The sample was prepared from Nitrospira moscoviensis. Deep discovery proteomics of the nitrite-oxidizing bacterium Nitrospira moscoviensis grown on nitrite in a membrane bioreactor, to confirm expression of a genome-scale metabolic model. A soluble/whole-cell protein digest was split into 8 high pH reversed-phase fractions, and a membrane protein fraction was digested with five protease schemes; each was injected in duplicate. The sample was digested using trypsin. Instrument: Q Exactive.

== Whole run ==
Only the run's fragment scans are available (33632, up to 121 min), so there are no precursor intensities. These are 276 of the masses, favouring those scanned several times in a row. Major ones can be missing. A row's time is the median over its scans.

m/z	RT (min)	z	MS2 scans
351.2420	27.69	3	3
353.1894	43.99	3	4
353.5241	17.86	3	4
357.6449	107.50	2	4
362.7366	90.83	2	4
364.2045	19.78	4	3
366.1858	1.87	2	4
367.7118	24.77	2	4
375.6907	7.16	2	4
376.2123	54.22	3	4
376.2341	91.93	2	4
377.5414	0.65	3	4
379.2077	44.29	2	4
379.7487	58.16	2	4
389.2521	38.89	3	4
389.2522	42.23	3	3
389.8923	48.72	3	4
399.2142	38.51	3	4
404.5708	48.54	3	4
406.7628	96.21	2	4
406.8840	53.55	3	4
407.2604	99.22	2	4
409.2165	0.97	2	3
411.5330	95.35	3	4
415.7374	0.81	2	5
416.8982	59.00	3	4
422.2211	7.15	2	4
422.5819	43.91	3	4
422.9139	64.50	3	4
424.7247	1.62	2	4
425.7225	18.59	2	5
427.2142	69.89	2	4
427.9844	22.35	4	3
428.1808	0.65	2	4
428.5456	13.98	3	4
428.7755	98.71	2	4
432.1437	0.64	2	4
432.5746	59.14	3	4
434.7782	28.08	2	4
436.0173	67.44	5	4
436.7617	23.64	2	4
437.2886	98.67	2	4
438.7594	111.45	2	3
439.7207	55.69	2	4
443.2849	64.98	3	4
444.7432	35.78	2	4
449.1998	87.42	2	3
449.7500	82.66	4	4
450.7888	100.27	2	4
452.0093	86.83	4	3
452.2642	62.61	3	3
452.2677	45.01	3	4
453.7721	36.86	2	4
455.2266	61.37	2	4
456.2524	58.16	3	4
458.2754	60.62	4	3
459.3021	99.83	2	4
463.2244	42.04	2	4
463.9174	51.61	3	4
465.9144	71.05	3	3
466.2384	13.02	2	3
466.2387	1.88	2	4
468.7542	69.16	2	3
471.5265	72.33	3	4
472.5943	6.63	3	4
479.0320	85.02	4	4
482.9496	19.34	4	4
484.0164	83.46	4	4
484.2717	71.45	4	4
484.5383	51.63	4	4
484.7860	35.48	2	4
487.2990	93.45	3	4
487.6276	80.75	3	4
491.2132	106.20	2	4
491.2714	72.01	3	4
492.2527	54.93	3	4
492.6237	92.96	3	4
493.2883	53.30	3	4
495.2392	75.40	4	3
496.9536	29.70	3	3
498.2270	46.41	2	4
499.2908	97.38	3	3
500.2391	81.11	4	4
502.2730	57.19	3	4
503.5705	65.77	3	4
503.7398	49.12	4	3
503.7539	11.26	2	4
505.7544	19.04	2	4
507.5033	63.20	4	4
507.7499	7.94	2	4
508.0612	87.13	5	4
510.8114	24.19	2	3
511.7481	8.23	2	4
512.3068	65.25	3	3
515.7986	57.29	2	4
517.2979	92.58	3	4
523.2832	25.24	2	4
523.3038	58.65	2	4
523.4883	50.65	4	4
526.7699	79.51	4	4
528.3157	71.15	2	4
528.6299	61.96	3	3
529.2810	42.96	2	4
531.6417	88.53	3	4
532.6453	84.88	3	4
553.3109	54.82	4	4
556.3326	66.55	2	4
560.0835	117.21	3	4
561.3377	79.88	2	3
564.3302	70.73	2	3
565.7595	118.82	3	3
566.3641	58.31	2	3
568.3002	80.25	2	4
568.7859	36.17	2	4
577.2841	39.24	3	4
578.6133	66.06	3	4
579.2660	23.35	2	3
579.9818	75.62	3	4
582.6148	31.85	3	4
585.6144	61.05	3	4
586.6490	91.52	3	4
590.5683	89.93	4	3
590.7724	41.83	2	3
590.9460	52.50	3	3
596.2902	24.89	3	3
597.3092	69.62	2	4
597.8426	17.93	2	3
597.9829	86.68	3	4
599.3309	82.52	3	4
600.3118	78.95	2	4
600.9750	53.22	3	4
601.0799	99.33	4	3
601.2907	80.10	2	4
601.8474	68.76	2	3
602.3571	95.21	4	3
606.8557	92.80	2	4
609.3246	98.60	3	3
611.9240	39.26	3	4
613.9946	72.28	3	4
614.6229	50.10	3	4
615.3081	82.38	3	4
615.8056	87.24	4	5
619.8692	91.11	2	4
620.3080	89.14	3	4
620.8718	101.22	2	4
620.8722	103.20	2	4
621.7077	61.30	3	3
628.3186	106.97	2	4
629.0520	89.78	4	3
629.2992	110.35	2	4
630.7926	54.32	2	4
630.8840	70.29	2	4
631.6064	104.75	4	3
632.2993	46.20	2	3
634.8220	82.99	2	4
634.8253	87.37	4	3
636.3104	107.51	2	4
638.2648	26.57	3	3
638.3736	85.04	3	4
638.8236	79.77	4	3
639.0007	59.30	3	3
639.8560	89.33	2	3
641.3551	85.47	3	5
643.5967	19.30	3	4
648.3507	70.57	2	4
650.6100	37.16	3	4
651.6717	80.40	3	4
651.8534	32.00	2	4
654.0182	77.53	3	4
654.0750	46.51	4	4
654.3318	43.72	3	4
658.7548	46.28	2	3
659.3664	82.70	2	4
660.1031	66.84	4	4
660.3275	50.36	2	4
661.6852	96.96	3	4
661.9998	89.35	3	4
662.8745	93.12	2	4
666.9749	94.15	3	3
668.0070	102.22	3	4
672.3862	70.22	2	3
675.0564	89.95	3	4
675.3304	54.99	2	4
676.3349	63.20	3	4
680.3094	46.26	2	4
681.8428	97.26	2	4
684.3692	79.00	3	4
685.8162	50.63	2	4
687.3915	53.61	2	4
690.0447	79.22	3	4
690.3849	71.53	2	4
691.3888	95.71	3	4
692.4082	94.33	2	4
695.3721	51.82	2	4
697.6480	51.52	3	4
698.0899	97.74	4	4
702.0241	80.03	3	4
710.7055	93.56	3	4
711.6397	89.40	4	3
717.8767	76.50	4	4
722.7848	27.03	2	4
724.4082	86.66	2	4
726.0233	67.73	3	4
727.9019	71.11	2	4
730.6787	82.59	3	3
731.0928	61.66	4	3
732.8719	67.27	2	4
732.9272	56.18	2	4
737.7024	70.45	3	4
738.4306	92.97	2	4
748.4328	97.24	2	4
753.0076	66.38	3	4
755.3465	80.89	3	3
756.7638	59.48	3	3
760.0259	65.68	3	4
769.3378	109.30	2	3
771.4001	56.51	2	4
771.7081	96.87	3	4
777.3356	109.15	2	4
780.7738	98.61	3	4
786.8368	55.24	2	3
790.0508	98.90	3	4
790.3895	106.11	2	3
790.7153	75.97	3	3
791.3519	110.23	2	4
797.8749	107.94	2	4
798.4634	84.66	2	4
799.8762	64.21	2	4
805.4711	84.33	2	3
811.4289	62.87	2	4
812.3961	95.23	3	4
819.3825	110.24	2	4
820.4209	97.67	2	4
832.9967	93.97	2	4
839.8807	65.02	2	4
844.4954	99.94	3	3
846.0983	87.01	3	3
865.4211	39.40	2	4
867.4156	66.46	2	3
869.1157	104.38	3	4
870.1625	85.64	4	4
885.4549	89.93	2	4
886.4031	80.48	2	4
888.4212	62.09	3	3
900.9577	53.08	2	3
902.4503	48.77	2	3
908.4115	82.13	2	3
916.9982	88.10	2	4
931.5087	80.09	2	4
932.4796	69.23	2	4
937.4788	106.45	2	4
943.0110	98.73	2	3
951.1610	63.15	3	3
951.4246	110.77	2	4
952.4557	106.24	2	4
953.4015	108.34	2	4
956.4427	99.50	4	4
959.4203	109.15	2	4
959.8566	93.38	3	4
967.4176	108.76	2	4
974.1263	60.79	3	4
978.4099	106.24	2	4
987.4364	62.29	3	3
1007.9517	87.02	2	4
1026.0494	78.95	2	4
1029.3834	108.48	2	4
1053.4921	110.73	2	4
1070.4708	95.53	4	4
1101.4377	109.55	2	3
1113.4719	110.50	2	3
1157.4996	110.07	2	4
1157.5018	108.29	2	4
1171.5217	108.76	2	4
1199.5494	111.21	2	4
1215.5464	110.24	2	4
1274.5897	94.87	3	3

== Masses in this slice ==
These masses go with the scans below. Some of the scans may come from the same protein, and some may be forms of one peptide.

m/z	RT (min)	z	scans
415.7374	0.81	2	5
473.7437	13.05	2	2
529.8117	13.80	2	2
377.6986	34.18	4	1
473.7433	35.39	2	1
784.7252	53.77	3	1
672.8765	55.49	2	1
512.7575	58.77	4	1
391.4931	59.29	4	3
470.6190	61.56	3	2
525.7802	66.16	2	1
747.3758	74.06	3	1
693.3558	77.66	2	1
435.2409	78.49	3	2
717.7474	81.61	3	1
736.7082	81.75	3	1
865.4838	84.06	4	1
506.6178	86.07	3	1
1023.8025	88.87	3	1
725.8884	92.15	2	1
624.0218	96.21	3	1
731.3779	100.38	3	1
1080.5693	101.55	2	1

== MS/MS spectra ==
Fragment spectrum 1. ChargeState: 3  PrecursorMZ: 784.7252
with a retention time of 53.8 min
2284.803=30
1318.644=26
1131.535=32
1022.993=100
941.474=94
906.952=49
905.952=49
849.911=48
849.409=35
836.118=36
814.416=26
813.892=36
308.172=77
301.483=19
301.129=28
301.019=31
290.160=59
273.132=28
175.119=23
Top candidate: GLHYALAAMHRPQAEASLMER, highly likely, 90%
Protein: Lipoprotein LPP20-like domain-containing protein (NITMOv2_3175, A0A0K2GFE9)
Peak annotations:
- 175.119: y1+
- 273.132: internal HY-CO
- 290.160: b3-H2O+
- 301.129: internal HY
- 308.172: b3+
- 813.892: y14++
- 849.409: y15++
- 849.911: y15++ isotope
- 905.952: y16++
- 941.474: y17++
- 1022.993: y18++
- 1131.535: y10+

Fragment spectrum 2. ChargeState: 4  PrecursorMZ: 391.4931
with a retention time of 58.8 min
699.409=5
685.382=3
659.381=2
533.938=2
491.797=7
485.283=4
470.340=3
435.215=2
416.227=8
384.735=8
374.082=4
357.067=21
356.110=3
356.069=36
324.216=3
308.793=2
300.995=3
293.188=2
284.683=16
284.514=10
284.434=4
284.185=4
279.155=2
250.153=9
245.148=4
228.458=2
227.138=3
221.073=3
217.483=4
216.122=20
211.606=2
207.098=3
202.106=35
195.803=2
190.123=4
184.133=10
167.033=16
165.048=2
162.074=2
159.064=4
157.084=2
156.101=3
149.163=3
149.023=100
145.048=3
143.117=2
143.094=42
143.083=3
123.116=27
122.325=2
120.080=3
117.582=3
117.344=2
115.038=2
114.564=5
Top candidate: no reliable match

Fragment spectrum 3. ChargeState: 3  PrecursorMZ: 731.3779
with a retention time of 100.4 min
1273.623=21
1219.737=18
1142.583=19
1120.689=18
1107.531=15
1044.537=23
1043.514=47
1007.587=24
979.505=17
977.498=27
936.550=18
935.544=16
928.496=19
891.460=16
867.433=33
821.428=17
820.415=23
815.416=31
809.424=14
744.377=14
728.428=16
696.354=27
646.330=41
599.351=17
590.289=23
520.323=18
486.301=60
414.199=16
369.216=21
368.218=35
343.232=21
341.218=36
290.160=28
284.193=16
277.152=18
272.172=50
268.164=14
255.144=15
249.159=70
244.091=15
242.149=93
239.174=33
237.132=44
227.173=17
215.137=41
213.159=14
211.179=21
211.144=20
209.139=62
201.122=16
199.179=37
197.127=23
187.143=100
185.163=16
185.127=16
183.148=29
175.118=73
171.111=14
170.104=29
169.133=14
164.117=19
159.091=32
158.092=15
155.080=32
Top candidate: HVAVIGAGDVMVDIAHW[+31.9898]LTR, less likely, 35%
Protein: Putative Ferredoxin-NADP(+) reductase (NITMOv2_2087, A0A0K2GCC5), if the peptide is right
Peak annotations:
- 158.092: y1-NH3+
- 159.091: imm. W
- 175.118: y1+
- 209.139: a2+
- 237.132: b2+
- 242.149: internal IGA
- 244.091: internal AGD
- 290.160: b3-H2O+
- 341.218: internal AVIG
- 520.323: b5+
- 590.289: y4-NH3+
- 744.377: y5+
- 815.416: y6+
- 928.496: y7+
- 1043.514: y8+
- 1142.583: y9+
- 1273.623: y10+

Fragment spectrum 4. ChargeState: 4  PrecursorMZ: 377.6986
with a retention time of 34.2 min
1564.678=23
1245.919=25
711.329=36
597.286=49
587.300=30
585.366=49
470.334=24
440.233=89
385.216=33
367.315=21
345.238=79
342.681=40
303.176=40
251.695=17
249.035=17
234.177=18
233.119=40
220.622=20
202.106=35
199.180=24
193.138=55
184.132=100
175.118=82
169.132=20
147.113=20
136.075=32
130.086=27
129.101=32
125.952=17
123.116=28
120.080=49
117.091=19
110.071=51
Top candidate: LLRDPDNPFHQR, highly likely, 90%
Protein: Cytochrome bd oxidase, subunit I (NITMOv2_2988, A0A0K2GEL5)
Peak annotations:
- 110.071: imm. H
- 120.080: imm. F
- 175.118: y1+
- 199.180: a2+
- 220.622: y3++
- 303.176: y2+
- 342.681: y5++
- 385.216: internal LRD
- 440.233: y3+
- 587.300: y4+

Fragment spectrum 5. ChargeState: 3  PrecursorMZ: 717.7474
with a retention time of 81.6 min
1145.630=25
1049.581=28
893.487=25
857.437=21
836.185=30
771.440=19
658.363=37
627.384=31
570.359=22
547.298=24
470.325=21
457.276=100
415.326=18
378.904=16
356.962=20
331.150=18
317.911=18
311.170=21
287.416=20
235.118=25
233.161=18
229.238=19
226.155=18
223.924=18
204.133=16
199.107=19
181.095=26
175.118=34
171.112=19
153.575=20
Top candidate: HPNPVIPTPTGLSVIGLPGVGK at M+1, highly likely, 90%
Protein: Putative Tn7-like transposition protein C (NITMOv2_4278, A0A0K2GI82)
Peak annotations:
- 204.133: y2+
- 235.118: b2+
- 311.170: internal NPV
- 331.150: b3-H2O+
- 457.276: y5+
- 570.359: y6+
- 627.384: y7+
- 658.363: b6+

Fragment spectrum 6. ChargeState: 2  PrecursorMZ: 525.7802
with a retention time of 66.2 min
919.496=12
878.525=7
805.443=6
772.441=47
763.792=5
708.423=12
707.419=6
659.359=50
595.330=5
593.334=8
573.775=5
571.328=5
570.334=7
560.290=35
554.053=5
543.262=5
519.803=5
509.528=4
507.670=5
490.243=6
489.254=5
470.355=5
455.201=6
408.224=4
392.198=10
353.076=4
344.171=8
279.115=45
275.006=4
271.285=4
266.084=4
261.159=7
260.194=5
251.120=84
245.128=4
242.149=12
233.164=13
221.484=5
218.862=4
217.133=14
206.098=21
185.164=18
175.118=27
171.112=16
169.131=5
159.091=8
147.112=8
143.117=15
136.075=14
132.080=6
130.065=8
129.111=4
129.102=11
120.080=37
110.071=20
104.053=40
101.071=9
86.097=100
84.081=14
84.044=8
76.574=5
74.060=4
Top candidate: MFIVAQWR, almost certain, 99%
Protein: Putative Tn7-like transposition protein C (NITMOv2_4278, A0A0K2GI82)
Peak annotations:
- 84.044: imm. Q-NH3
- 86.097: imm. L/I
- 101.071: imm. Q
- 104.053: imm. M
- 120.080: imm. F
- 129.111: imm. R
- 143.117: internal VA-CO
- 159.091: imm. W
- 171.112: internal VA
- 175.118: y1+
- 233.164: internal FI-CO
- 251.120: a2+
- 261.159: internal FI
- 279.115: b2+
- 344.171: y2-NH3+
- 392.198: b3+
- 489.254: y3+
- 543.262: y4-NH3+
- 560.290: y4+
- 659.359: y5+
- 772.441: y6+

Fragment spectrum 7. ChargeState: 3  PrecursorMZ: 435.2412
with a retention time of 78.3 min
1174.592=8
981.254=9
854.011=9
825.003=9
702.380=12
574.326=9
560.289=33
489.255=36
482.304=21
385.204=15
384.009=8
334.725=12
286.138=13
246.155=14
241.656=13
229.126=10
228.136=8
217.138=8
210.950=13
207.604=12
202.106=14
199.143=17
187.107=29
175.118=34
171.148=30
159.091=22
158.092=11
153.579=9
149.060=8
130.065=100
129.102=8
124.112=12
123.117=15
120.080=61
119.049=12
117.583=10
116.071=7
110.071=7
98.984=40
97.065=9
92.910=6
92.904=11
Top candidate: VVEGVFLAGWAR, almost certain, 99%
Protein: Putative Ferredoxin-NADP(+) reductase (NITMOv2_2087, A0A0K2GCC5)
Peak annotations:
- 120.080: imm. F
- 158.092: y1-NH3+
- 159.091: imm. W
- 171.148: a2+
- 175.118: y1+
- 199.143: b2+
- 229.126: y2-NH3+
- 246.155: y2+
- 286.138: internal VEG
- 385.204: b4+
- 489.255: y4+
- 560.289: y5+

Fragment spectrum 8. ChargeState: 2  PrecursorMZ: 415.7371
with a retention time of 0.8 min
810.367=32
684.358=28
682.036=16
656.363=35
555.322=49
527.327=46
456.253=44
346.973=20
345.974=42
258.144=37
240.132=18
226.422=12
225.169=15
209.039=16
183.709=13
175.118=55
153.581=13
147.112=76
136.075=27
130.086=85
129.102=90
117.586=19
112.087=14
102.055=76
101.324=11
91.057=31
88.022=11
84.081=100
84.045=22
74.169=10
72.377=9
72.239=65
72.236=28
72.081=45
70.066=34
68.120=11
Top candidate: KEPVTTR, less likely, 25%; RIEGVEK, less likely, 25%
Different peptides fit this precursor.
Protein: Keratin, type I cytoskeletal 17 (KRT17, Q04695, Homo sapiens) (or a close relative), a common contaminant, if the peptide is right
Peak annotations (best match):
- 70.066: imm. P
- 72.081: imm. V
- 84.045: imm. E-H2O
- 84.081: imm. K-NH3
- 102.055: imm. E
- 112.087: imm. R-NH3
- 175.118: y1+
- 240.132: b2-H2O+
- 258.144: b2+
- 555.322: b5+
- 656.363: b6+
- 684.358: y6-H2O+

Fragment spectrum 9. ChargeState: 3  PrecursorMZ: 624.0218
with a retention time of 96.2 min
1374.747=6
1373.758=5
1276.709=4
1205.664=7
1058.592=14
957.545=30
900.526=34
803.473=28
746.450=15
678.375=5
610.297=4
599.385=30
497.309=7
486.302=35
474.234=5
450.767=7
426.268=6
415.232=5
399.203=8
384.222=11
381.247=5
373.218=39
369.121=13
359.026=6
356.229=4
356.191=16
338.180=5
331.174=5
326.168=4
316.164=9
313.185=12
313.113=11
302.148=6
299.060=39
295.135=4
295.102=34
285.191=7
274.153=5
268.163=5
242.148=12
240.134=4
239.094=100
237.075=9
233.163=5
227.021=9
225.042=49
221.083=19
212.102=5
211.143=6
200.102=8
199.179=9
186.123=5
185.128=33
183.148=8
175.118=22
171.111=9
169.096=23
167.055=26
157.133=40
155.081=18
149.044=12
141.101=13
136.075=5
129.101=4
Top candidate: ALIGAAPAFTGPGFLLPTR, almost certain, 99%
Protein: N-acetyltransferase domain-containing protein (NITMOv2_1961, A0A0K2GBQ2)
Peak annotations:
- 157.133: a2+
- 175.118: y1+
- 185.128: b2+
- 200.102: internal GAA
- 212.102: internal GPG
- 240.134: internal AAP
- 242.148: internal IGA
- 302.148: internal PGF
- 313.185: internal IGAA
- 316.164: internal PAF
- 356.191: y3-NH3+
- 373.218: y3+
- 415.232: internal PGFL
- 426.268: b5+
- 450.767: y8++
- 474.234: internal PAFTG
- 486.302: y4+
- 497.309: b6+
- 599.385: y5+
- 678.375: y13-H2O++
- 746.450: y6+
- 803.473: y7+
- 900.526: y8+
- 957.545: y9+
- 1058.592: y10+
- 1205.664: y11+
- 1276.709: y12+
- 1373.758: y13+

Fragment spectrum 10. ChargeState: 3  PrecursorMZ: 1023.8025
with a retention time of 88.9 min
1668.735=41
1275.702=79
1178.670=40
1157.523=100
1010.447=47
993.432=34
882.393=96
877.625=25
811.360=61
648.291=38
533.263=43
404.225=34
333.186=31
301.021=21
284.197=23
Top candidate: GGVFVTNPNKTGNDPDDALFQAYDEATGR, highly likely, 90%
Protein: Putative Ferredoxin-NADP(+) reductase (NITMOv2_2087, A0A0K2GCC5)
Peak annotations:
- 333.186: y3+
- 404.225: y4+
- 533.263: y5+
- 648.291: y6+
- 811.360: y7+
- 882.393: y8+
- 993.432: y9-NH3+
- 1010.447: y9+
- 1157.523: y10+
- 1668.735: y15+

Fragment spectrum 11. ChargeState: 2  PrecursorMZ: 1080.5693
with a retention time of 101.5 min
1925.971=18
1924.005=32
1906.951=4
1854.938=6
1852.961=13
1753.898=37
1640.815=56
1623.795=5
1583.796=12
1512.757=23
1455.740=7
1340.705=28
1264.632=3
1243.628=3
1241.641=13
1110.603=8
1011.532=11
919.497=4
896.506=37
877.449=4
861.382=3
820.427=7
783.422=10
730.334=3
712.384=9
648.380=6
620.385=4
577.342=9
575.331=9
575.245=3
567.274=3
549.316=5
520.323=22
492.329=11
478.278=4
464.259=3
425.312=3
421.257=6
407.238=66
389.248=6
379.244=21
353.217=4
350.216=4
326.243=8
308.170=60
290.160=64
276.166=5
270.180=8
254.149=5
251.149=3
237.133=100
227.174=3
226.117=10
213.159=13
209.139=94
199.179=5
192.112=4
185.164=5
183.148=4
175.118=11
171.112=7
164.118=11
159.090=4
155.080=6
Top candidate: HVAVIGAGDVMVDIAHWLTR, almost certain, 99%
Protein: Putative Ferredoxin-NADP(+) reductase (NITMOv2_2087, A0A0K2GCC5)
Peak annotations:
- 159.090: imm. W
- 171.112: internal VA
- 175.118: y1+
- 185.164: internal VI-CO
- 209.139: a2+
- 213.159: internal VI
- 237.133: b2+
- 270.180: internal VAV
- 276.166: y2+
- 290.160: b3-H2O+
- 308.170: b3+
- 379.244: a4+
- 389.248: y3+
- 407.238: b4+
- 492.329: a5+
- 520.323: b5+
- 575.331: y4+
- 577.342: b6+
- 620.385: a7+
- 648.380: b7+
- 712.384: y5+
- 783.422: y6+
- 820.427: b9+
- 877.449: y16++
- 896.506: y7+
- 919.497: b10+
- 1011.532: y8+
- 1110.603: y9+
- 1241.641: y10+
- 1264.632: b13+
- 1340.705: y11+
- 1455.740: y12+
- 1512.757: y13+
- 1583.796: y14+
- 1623.795: y15-NH3+
- 1640.815: y15+
- 1753.898: y16+
- 1852.961: y17+
- 1924.005: y18+

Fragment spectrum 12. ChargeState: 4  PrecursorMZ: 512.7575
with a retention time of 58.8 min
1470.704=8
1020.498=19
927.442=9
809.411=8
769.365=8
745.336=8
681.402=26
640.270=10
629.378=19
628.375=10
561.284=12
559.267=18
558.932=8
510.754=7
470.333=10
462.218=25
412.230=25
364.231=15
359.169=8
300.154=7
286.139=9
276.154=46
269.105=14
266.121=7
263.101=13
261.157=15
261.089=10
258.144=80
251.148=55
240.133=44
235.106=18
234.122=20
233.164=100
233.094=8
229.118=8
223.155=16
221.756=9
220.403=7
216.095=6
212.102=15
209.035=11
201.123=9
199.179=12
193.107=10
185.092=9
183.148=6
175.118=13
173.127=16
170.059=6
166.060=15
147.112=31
Top candidate: FILHMEEKPNFTVADEK, almost certain, 99%
Protein: LemA family protein (NITMOv2_4640, A0A0K2GJ93)
Peak annotations:
- 147.112: y1+
- 173.127: internal TV-CO
- 201.123: internal TV
- 212.102: internal PN
- 223.155: internal LH-CO
- 233.094: internal ME-CO
- 233.164: a2+
- 251.148: internal LH
- 258.144: y2-H2O+
- 261.089: internal ME
- 261.157: b2+
- 269.105: internal HM
- 276.154: y2+
- 286.139: internal VAD
- 359.169: internal PNF
- 364.231: internal ILH
- 462.218: y4+
- 510.754: y9++
- 558.932: y14+++
- 561.284: y5+
- 769.365: y13++
- 809.411: y7+
- 1020.498: y9+
- 1470.704: b12-NH3+

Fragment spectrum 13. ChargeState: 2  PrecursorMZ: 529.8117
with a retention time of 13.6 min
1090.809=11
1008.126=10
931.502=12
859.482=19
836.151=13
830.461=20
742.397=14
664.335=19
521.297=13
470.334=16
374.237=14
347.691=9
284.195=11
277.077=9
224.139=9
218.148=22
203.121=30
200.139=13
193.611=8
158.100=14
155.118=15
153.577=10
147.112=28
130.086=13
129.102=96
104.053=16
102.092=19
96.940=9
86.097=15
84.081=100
Top candidate: KASEGLVGVAK, almost certain, 99%
Protein: Putative Ferredoxin-NADP(+) reductase (NITMOv2_2087, A0A0K2GCC5)
Peak annotations:
- 84.081: imm. K-NH3
- 86.097: imm. L/I
- 129.102: y1-H2O+
- 130.086: y1-NH3+
- 147.112: y1+
- 200.139: b2+
- 218.148: y2+
- 374.237: y4+
- 521.297: parent-NH3++
- 742.397: b8+
- 859.482: y9+

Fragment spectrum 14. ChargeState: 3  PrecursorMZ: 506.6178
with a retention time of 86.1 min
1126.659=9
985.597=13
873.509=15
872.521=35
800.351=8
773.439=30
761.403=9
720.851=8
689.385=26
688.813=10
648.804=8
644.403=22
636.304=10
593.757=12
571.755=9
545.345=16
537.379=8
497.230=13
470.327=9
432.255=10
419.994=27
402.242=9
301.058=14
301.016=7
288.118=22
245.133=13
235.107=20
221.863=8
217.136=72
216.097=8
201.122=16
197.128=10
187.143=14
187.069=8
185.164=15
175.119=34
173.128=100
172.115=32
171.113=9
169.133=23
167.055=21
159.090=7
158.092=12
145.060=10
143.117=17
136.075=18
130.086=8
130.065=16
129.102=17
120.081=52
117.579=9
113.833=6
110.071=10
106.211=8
Top candidate: unidentified

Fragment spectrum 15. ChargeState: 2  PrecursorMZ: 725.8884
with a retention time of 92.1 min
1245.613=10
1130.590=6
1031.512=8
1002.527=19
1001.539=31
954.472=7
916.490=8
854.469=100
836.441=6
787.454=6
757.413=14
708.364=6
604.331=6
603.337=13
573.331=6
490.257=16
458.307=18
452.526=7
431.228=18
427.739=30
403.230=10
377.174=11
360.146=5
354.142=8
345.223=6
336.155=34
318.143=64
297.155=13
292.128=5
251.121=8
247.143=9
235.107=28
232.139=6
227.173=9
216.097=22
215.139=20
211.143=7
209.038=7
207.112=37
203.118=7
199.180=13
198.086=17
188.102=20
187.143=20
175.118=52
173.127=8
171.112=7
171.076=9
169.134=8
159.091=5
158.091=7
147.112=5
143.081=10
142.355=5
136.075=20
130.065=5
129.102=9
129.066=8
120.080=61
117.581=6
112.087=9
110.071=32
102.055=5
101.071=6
Top candidate: unknown
A peptide near this m/z would explain some peaks: SFTIFPPSDLLGR, charge 2, m/z 725.39; its peaks: y1+ 175.118, y2+ 232.139, b2+ 235.107, b3+ 336.155, y3+ 345.223, y4+ 458.307, y8+ 854.469, y9+ 1001.539

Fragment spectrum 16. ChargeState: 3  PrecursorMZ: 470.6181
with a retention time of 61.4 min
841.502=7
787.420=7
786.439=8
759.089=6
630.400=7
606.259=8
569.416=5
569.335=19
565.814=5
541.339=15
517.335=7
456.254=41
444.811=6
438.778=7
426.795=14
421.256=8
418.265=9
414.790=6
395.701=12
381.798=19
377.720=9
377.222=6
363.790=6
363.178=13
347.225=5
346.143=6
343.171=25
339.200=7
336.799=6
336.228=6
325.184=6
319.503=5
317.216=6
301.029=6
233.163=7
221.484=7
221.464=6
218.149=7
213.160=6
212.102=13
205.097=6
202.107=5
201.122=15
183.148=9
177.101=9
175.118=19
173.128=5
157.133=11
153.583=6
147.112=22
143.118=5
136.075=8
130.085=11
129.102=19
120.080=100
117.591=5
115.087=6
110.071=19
Top candidate: RADLIPNLVATVK, almost certain, 99%
Protein: LemA family protein (NITMOv2_4640, A0A0K2GJ93)
Peak annotations:
- 129.102: y1-H2O+
- 130.085: y1-NH3+
- 147.112: y1+
- 201.122: y4-NH3++
- 325.184: b6-NH3++
- 343.171: b3+
- 347.225: y3+
- 418.265: y4+
- 421.256: y8++
- 456.254: b4+
- 517.335: y5+
- 541.339: a5+
- 569.335: b5+
- 841.502: y8+

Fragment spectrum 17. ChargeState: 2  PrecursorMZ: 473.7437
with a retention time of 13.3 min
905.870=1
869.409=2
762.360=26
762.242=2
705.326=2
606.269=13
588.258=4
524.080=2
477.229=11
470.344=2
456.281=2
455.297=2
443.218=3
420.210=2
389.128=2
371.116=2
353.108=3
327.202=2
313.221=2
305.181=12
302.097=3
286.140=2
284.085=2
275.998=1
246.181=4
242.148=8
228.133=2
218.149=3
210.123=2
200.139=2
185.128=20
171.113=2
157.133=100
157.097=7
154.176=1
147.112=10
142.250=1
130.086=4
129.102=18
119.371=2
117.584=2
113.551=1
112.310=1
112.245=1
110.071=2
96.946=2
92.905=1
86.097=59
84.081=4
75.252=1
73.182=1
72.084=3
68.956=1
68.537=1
Top candidate: AIGVEGDSAK, almost certain, 99%
Protein: Putative Ferredoxin-NADP(+) reductase (NITMOv2_2087, A0A0K2GCC5)
Peak annotations:
- 84.081: imm. K-NH3
- 86.097: imm. L/I
- 129.102: y1-H2O+
- 130.086: y1-NH3+
- 147.112: y1+
- 157.097: internal GV
- 157.133: a2+
- 171.113: internal IG
- 185.128: b2+
- 200.139: y2-H2O+
- 218.149: y2+
- 242.148: b3+
- 284.085: internal EGD-H2O
- 286.140: internal GVE
- 302.097: internal EGD
- 305.181: y3+
- 389.128: internal EGDS
- 420.210: y4+
- 477.229: y5+
- 588.258: y6-H2O+
- 606.269: y6+
- 762.360: y8+

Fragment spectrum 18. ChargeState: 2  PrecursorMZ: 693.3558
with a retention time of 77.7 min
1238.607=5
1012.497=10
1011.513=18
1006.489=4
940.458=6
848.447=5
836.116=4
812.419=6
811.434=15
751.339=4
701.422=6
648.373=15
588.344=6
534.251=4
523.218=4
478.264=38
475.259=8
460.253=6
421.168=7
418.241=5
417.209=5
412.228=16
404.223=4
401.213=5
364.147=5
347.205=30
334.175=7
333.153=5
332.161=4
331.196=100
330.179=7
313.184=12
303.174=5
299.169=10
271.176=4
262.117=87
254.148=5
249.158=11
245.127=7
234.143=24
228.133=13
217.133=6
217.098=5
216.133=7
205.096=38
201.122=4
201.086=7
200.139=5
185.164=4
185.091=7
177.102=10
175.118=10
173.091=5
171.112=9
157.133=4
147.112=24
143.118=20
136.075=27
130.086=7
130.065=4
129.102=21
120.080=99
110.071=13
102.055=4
Top candidate: FGGLAEYGIFPSK, almost certain, 99%
Protein: Putative Ferredoxin-NADP(+) reductase (NITMOv2_2087, A0A0K2GCC5)
Peak annotations:
- 102.055: imm. E
- 120.080: imm. F
- 129.102: y1-H2O+
- 130.086: y1-NH3+
- 136.075: imm. Y
- 143.118: internal GL-CO
- 147.112: y1+
- 171.112: internal GL
- 173.091: internal AE-CO
- 177.102: a2+
- 185.091: internal PS
- 201.086: internal AE
- 205.096: b2+
- 216.133: y2-H2O+
- 217.133: internal FP-CO
- 228.133: internal GGL
- 234.143: y2+
- 245.127: internal FP
- 262.117: b3+
- 299.169: internal GGLA
- 313.184: y3-H2O+
- 331.196: y3+
- 332.161: internal FPS
- 334.175: internal YGI
- 364.147: internal AEY
- 421.168: internal AEYG
- 460.253: y4-H2O+
- 478.264: y4+
- 648.373: y6+
- 811.434: y7+
- 1011.513: y9+

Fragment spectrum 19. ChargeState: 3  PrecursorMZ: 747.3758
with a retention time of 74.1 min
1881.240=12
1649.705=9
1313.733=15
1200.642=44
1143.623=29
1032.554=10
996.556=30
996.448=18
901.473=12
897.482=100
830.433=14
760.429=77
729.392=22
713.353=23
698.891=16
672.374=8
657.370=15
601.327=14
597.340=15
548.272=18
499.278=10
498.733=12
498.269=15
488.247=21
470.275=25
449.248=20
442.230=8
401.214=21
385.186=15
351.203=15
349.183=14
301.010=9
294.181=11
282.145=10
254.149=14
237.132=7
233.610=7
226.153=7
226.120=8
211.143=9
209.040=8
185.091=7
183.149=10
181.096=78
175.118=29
Top candidate: no reliable match

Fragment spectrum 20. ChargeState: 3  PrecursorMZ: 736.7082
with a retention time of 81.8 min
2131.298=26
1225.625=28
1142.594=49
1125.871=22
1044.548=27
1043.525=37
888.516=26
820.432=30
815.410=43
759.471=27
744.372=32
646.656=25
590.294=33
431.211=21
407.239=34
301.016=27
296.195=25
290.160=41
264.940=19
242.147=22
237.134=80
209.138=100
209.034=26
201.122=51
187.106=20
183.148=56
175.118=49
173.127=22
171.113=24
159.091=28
Top candidate: HVAVIGAGDVM[+15.9949]VDIAHW[+31.9898]LTR, less likely, 35%
Protein: Putative Ferredoxin-NADP(+) reductase (NITMOv2_2087, A0A0K2GCC5), if the peptide is right
Peak annotations:
- 159.091: imm. W
- 171.113: internal VA
- 175.118: y1+
- 209.138: a2+
- 237.134: b2+
- 242.147: internal IGA
- 290.160: b3-H2O+
- 407.239: b4+
- 590.294: y4-NH3+
- 744.372: y5+
- 815.410: y6+
- 820.432: b9+
- 1043.525: y8+
- 1142.594: y9+
- 1225.625: y10-CH4SO+

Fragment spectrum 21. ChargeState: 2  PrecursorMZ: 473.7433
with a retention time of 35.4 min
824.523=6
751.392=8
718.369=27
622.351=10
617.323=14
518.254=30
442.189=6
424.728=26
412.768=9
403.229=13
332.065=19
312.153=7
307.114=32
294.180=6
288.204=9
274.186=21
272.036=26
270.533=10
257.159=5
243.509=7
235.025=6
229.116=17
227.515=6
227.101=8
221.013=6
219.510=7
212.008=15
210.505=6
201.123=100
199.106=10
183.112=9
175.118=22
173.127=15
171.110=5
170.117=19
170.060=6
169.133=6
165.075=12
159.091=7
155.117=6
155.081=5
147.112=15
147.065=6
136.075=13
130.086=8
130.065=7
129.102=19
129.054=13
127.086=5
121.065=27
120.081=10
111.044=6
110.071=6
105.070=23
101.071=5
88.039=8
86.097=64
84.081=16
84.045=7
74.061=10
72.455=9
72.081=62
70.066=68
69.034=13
Top candidate: DLTVDEVR, almost certain, 99%
Protein: Putative Ferredoxin-NADP(+) reductase (NITMOv2_2087, A0A0K2GCC5)
Peak annotations:
- 72.081: imm. V
- 74.061: imm. T
- 84.045: imm. E-H2O
- 86.097: imm. L/I
- 88.039: a1+
- 175.118: y1+
- 201.123: a2+
- 229.116: b2+
- 257.159: y2-NH3+
- 274.186: y2+
- 312.153: b3-H2O+
- 403.229: y3+
- 518.254: y4+
- 617.323: y5+
- 718.369: y6+

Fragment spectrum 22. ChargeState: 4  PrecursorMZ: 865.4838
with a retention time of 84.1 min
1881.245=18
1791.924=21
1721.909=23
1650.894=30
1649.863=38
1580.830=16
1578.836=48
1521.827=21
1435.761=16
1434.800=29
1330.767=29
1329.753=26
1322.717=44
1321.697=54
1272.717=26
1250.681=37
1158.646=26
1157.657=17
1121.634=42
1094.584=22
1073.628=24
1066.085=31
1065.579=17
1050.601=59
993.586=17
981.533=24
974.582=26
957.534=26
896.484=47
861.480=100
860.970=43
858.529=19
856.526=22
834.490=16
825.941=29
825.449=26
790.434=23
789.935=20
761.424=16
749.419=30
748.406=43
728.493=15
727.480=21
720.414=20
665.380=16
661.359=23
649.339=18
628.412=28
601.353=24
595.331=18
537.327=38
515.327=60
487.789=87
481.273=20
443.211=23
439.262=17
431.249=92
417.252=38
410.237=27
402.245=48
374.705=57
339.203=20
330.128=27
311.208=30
Top candidate: SAQKPHVIIVAGAGPAGLAAAGSLAEAGHEVIILNR, almost certain, 99%
Protein: Putative Ferredoxin-NADP(+) reductase (NITMOv2_2087, A0A0K2GCC5)
Peak annotations:
- 339.203: internal PAGL
- 374.705: b7++
- 402.245: y3+
- 410.237: internal PAGLA
- 431.249: b8++
- 481.273: internal PAGLAA
- 487.789: b9++
- 515.327: y4+
- 537.327: b10++
- 601.353: b12++
- 628.412: y5+
- 649.339: b6+
- 661.359: y12++
- 665.380: b14++
- 720.414: a7+
- 727.480: y6+
- 748.406: b7+
- 749.419: b16++
- 761.424: y14++
- 789.935: y15++
- 790.434: y15++ isotope
- 825.449: y16++
- 834.490: b18++
- 856.526: y7+
- 860.970: y17++
- 861.480: b8+
- 896.484: y18++
- 957.534: b9-NH3+
- 974.582: b9+
- 981.533: y20++
- 993.586: y8+
- 1050.601: y9+
- 1065.579: y22++
- 1066.085: y22++ isotope
- 1073.628: b10+
- 1121.634: y10+
- 1250.681: y11+
- 1272.717: b13+
- 1321.697: y12+
- 1329.753: b14+
- 1330.767: b14+ isotope
- 1434.800: y13+
- 1521.827: y14+
- 1578.836: y15+
- 1649.863: y16+
- 1650.894: y34++

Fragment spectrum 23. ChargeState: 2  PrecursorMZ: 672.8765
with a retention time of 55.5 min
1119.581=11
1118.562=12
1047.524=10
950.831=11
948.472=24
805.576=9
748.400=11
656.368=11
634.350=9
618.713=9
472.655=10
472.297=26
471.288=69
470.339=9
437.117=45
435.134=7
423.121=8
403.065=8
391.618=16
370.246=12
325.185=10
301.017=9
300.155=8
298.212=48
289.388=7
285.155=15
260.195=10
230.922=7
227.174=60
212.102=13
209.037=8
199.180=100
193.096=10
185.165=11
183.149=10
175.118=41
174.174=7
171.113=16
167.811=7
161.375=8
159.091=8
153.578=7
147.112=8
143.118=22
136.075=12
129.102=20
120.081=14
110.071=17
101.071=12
Top candidate: LIAVAENYPNLK, almost certain, 99%
Protein: LemA family protein (NITMOv2_4640, A0A0K2GJ93)
Peak annotations:
- 129.102: y1-H2O+
- 136.075: imm. Y
- 143.118: internal AV-CO
- 147.112: y1+
- 171.113: internal AV
- 199.180: a2+
- 212.102: internal PN
- 227.174: b2+
- 260.195: y2+
- 298.212: b3+
- 300.155: internal VAE
- 325.185: internal PNL
- 471.288: y4+
- 634.350: y5+
- 748.400: y6+
- 948.472: y8+
- 1047.524: y9+
- 1118.562: y10+

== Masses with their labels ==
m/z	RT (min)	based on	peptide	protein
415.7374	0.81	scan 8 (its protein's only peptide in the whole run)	KEPVTTR (only a guess)	KRT17 of Homo sapiens (or a close relative), a contaminant, if the peptide is right (rests on one peptide)
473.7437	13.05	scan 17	AIGVEGDSAK	Putative Ferredoxin-NADP(+) reductase (A0A0K2GCC5)
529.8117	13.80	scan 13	KASEGLVGVAK	Putative Ferredoxin-NADP(+) reductase (A0A0K2GCC5)
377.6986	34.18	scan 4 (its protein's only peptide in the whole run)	LLRDPDNPFHQR	Cytochrome bd oxidase, subunit I (A0A0K2GEL5) (rests on one peptide)
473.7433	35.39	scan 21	DLTVDEVR	Putative Ferredoxin-NADP(+) reductase (A0A0K2GCC5)
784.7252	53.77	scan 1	GLHYALAAMHRPQAEASLMER	Lipoprotein LPP20-like domain-containing protein (A0A0K2GFE9)
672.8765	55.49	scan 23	LIAVAENYPNLK	LemA family protein (A0A0K2GJ93)
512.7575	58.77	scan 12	FILHMEEKPNFTVADEK	LemA family protein (A0A0K2GJ93)
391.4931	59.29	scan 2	unknown	-
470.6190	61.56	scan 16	RADLIPNLVATVK	LemA family protein (A0A0K2GJ93)
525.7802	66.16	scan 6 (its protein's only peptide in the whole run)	MFIVAQWR	Putative Tn7-like transposition protein C (A0A0K2GI82) (rests on one peptide)
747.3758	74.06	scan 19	unknown	-
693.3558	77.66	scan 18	FGGLAEYGIFPSK	Putative Ferredoxin-NADP(+) reductase (A0A0K2GCC5)
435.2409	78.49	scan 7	VVEGVFLAGWAR	Putative Ferredoxin-NADP(+) reductase (A0A0K2GCC5)
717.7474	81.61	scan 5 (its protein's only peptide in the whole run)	HPNPVIPTPTGLSVIGLPGVGK at M+1	Putative Tn7-like transposition protein C (A0A0K2GI82) (rests on one peptide)
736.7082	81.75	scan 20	HVAVIGAGDVM[+15.9949]VDIAHW[+31.9898]LTR (only a guess)	Putative Ferredoxin-NADP(+) reductase (A0A0K2GCC5), if the peptide is right
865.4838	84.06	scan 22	SAQKPHVIIVAGAGPAGLAAAGSLAEAGHEVIILNR	Putative Ferredoxin-NADP(+) reductase (A0A0K2GCC5)
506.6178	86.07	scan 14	unknown	-
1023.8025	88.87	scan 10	GGVFVTNPNKTGNDPDDALFQAYDEATGR	Putative Ferredoxin-NADP(+) reductase (A0A0K2GCC5)
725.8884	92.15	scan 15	unknown	-
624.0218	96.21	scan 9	ALIGAAPAFTGPGFLLPTR	N-acetyltransferase domain-containing protein (A0A0K2GBQ2)
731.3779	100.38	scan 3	HVAVIGAGDVMVDIAHW[+31.9898]LTR (only a guess)	Putative Ferredoxin-NADP(+) reductase (A0A0K2GCC5), if the peptide is right
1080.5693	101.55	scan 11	HVAVIGAGDVMVDIAHWLTR	Putative Ferredoxin-NADP(+) reductase (A0A0K2GCC5)

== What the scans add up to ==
- Scans 5 and 6: 2 peptides of Putative Tn7-like transposition protein C (NITMOv2_4278, A0A0K2GI82). These scans cover residues 129-150 and 346-353 of its 537 residues.
- Scans 7, 10, 11, 13, 17, 18, 21 and 22: 8 peptides of Putative Ferredoxin-NADP(+) reductase (NITMOv2_2087, A0A0K2GCC5). These scans cover residues 2-37, 41-53, 86-93, 111-120, 148-167 and 315-366 of its 450 residues. Scans 3 and 20 may belong here too.
- Scans 12, 16 and 23: 3 peptides of LemA family protein (NITMOv2_4640, A0A0K2GJ93). These scans cover residues 49-61, 114-125 and 173-189 of its 199 residues.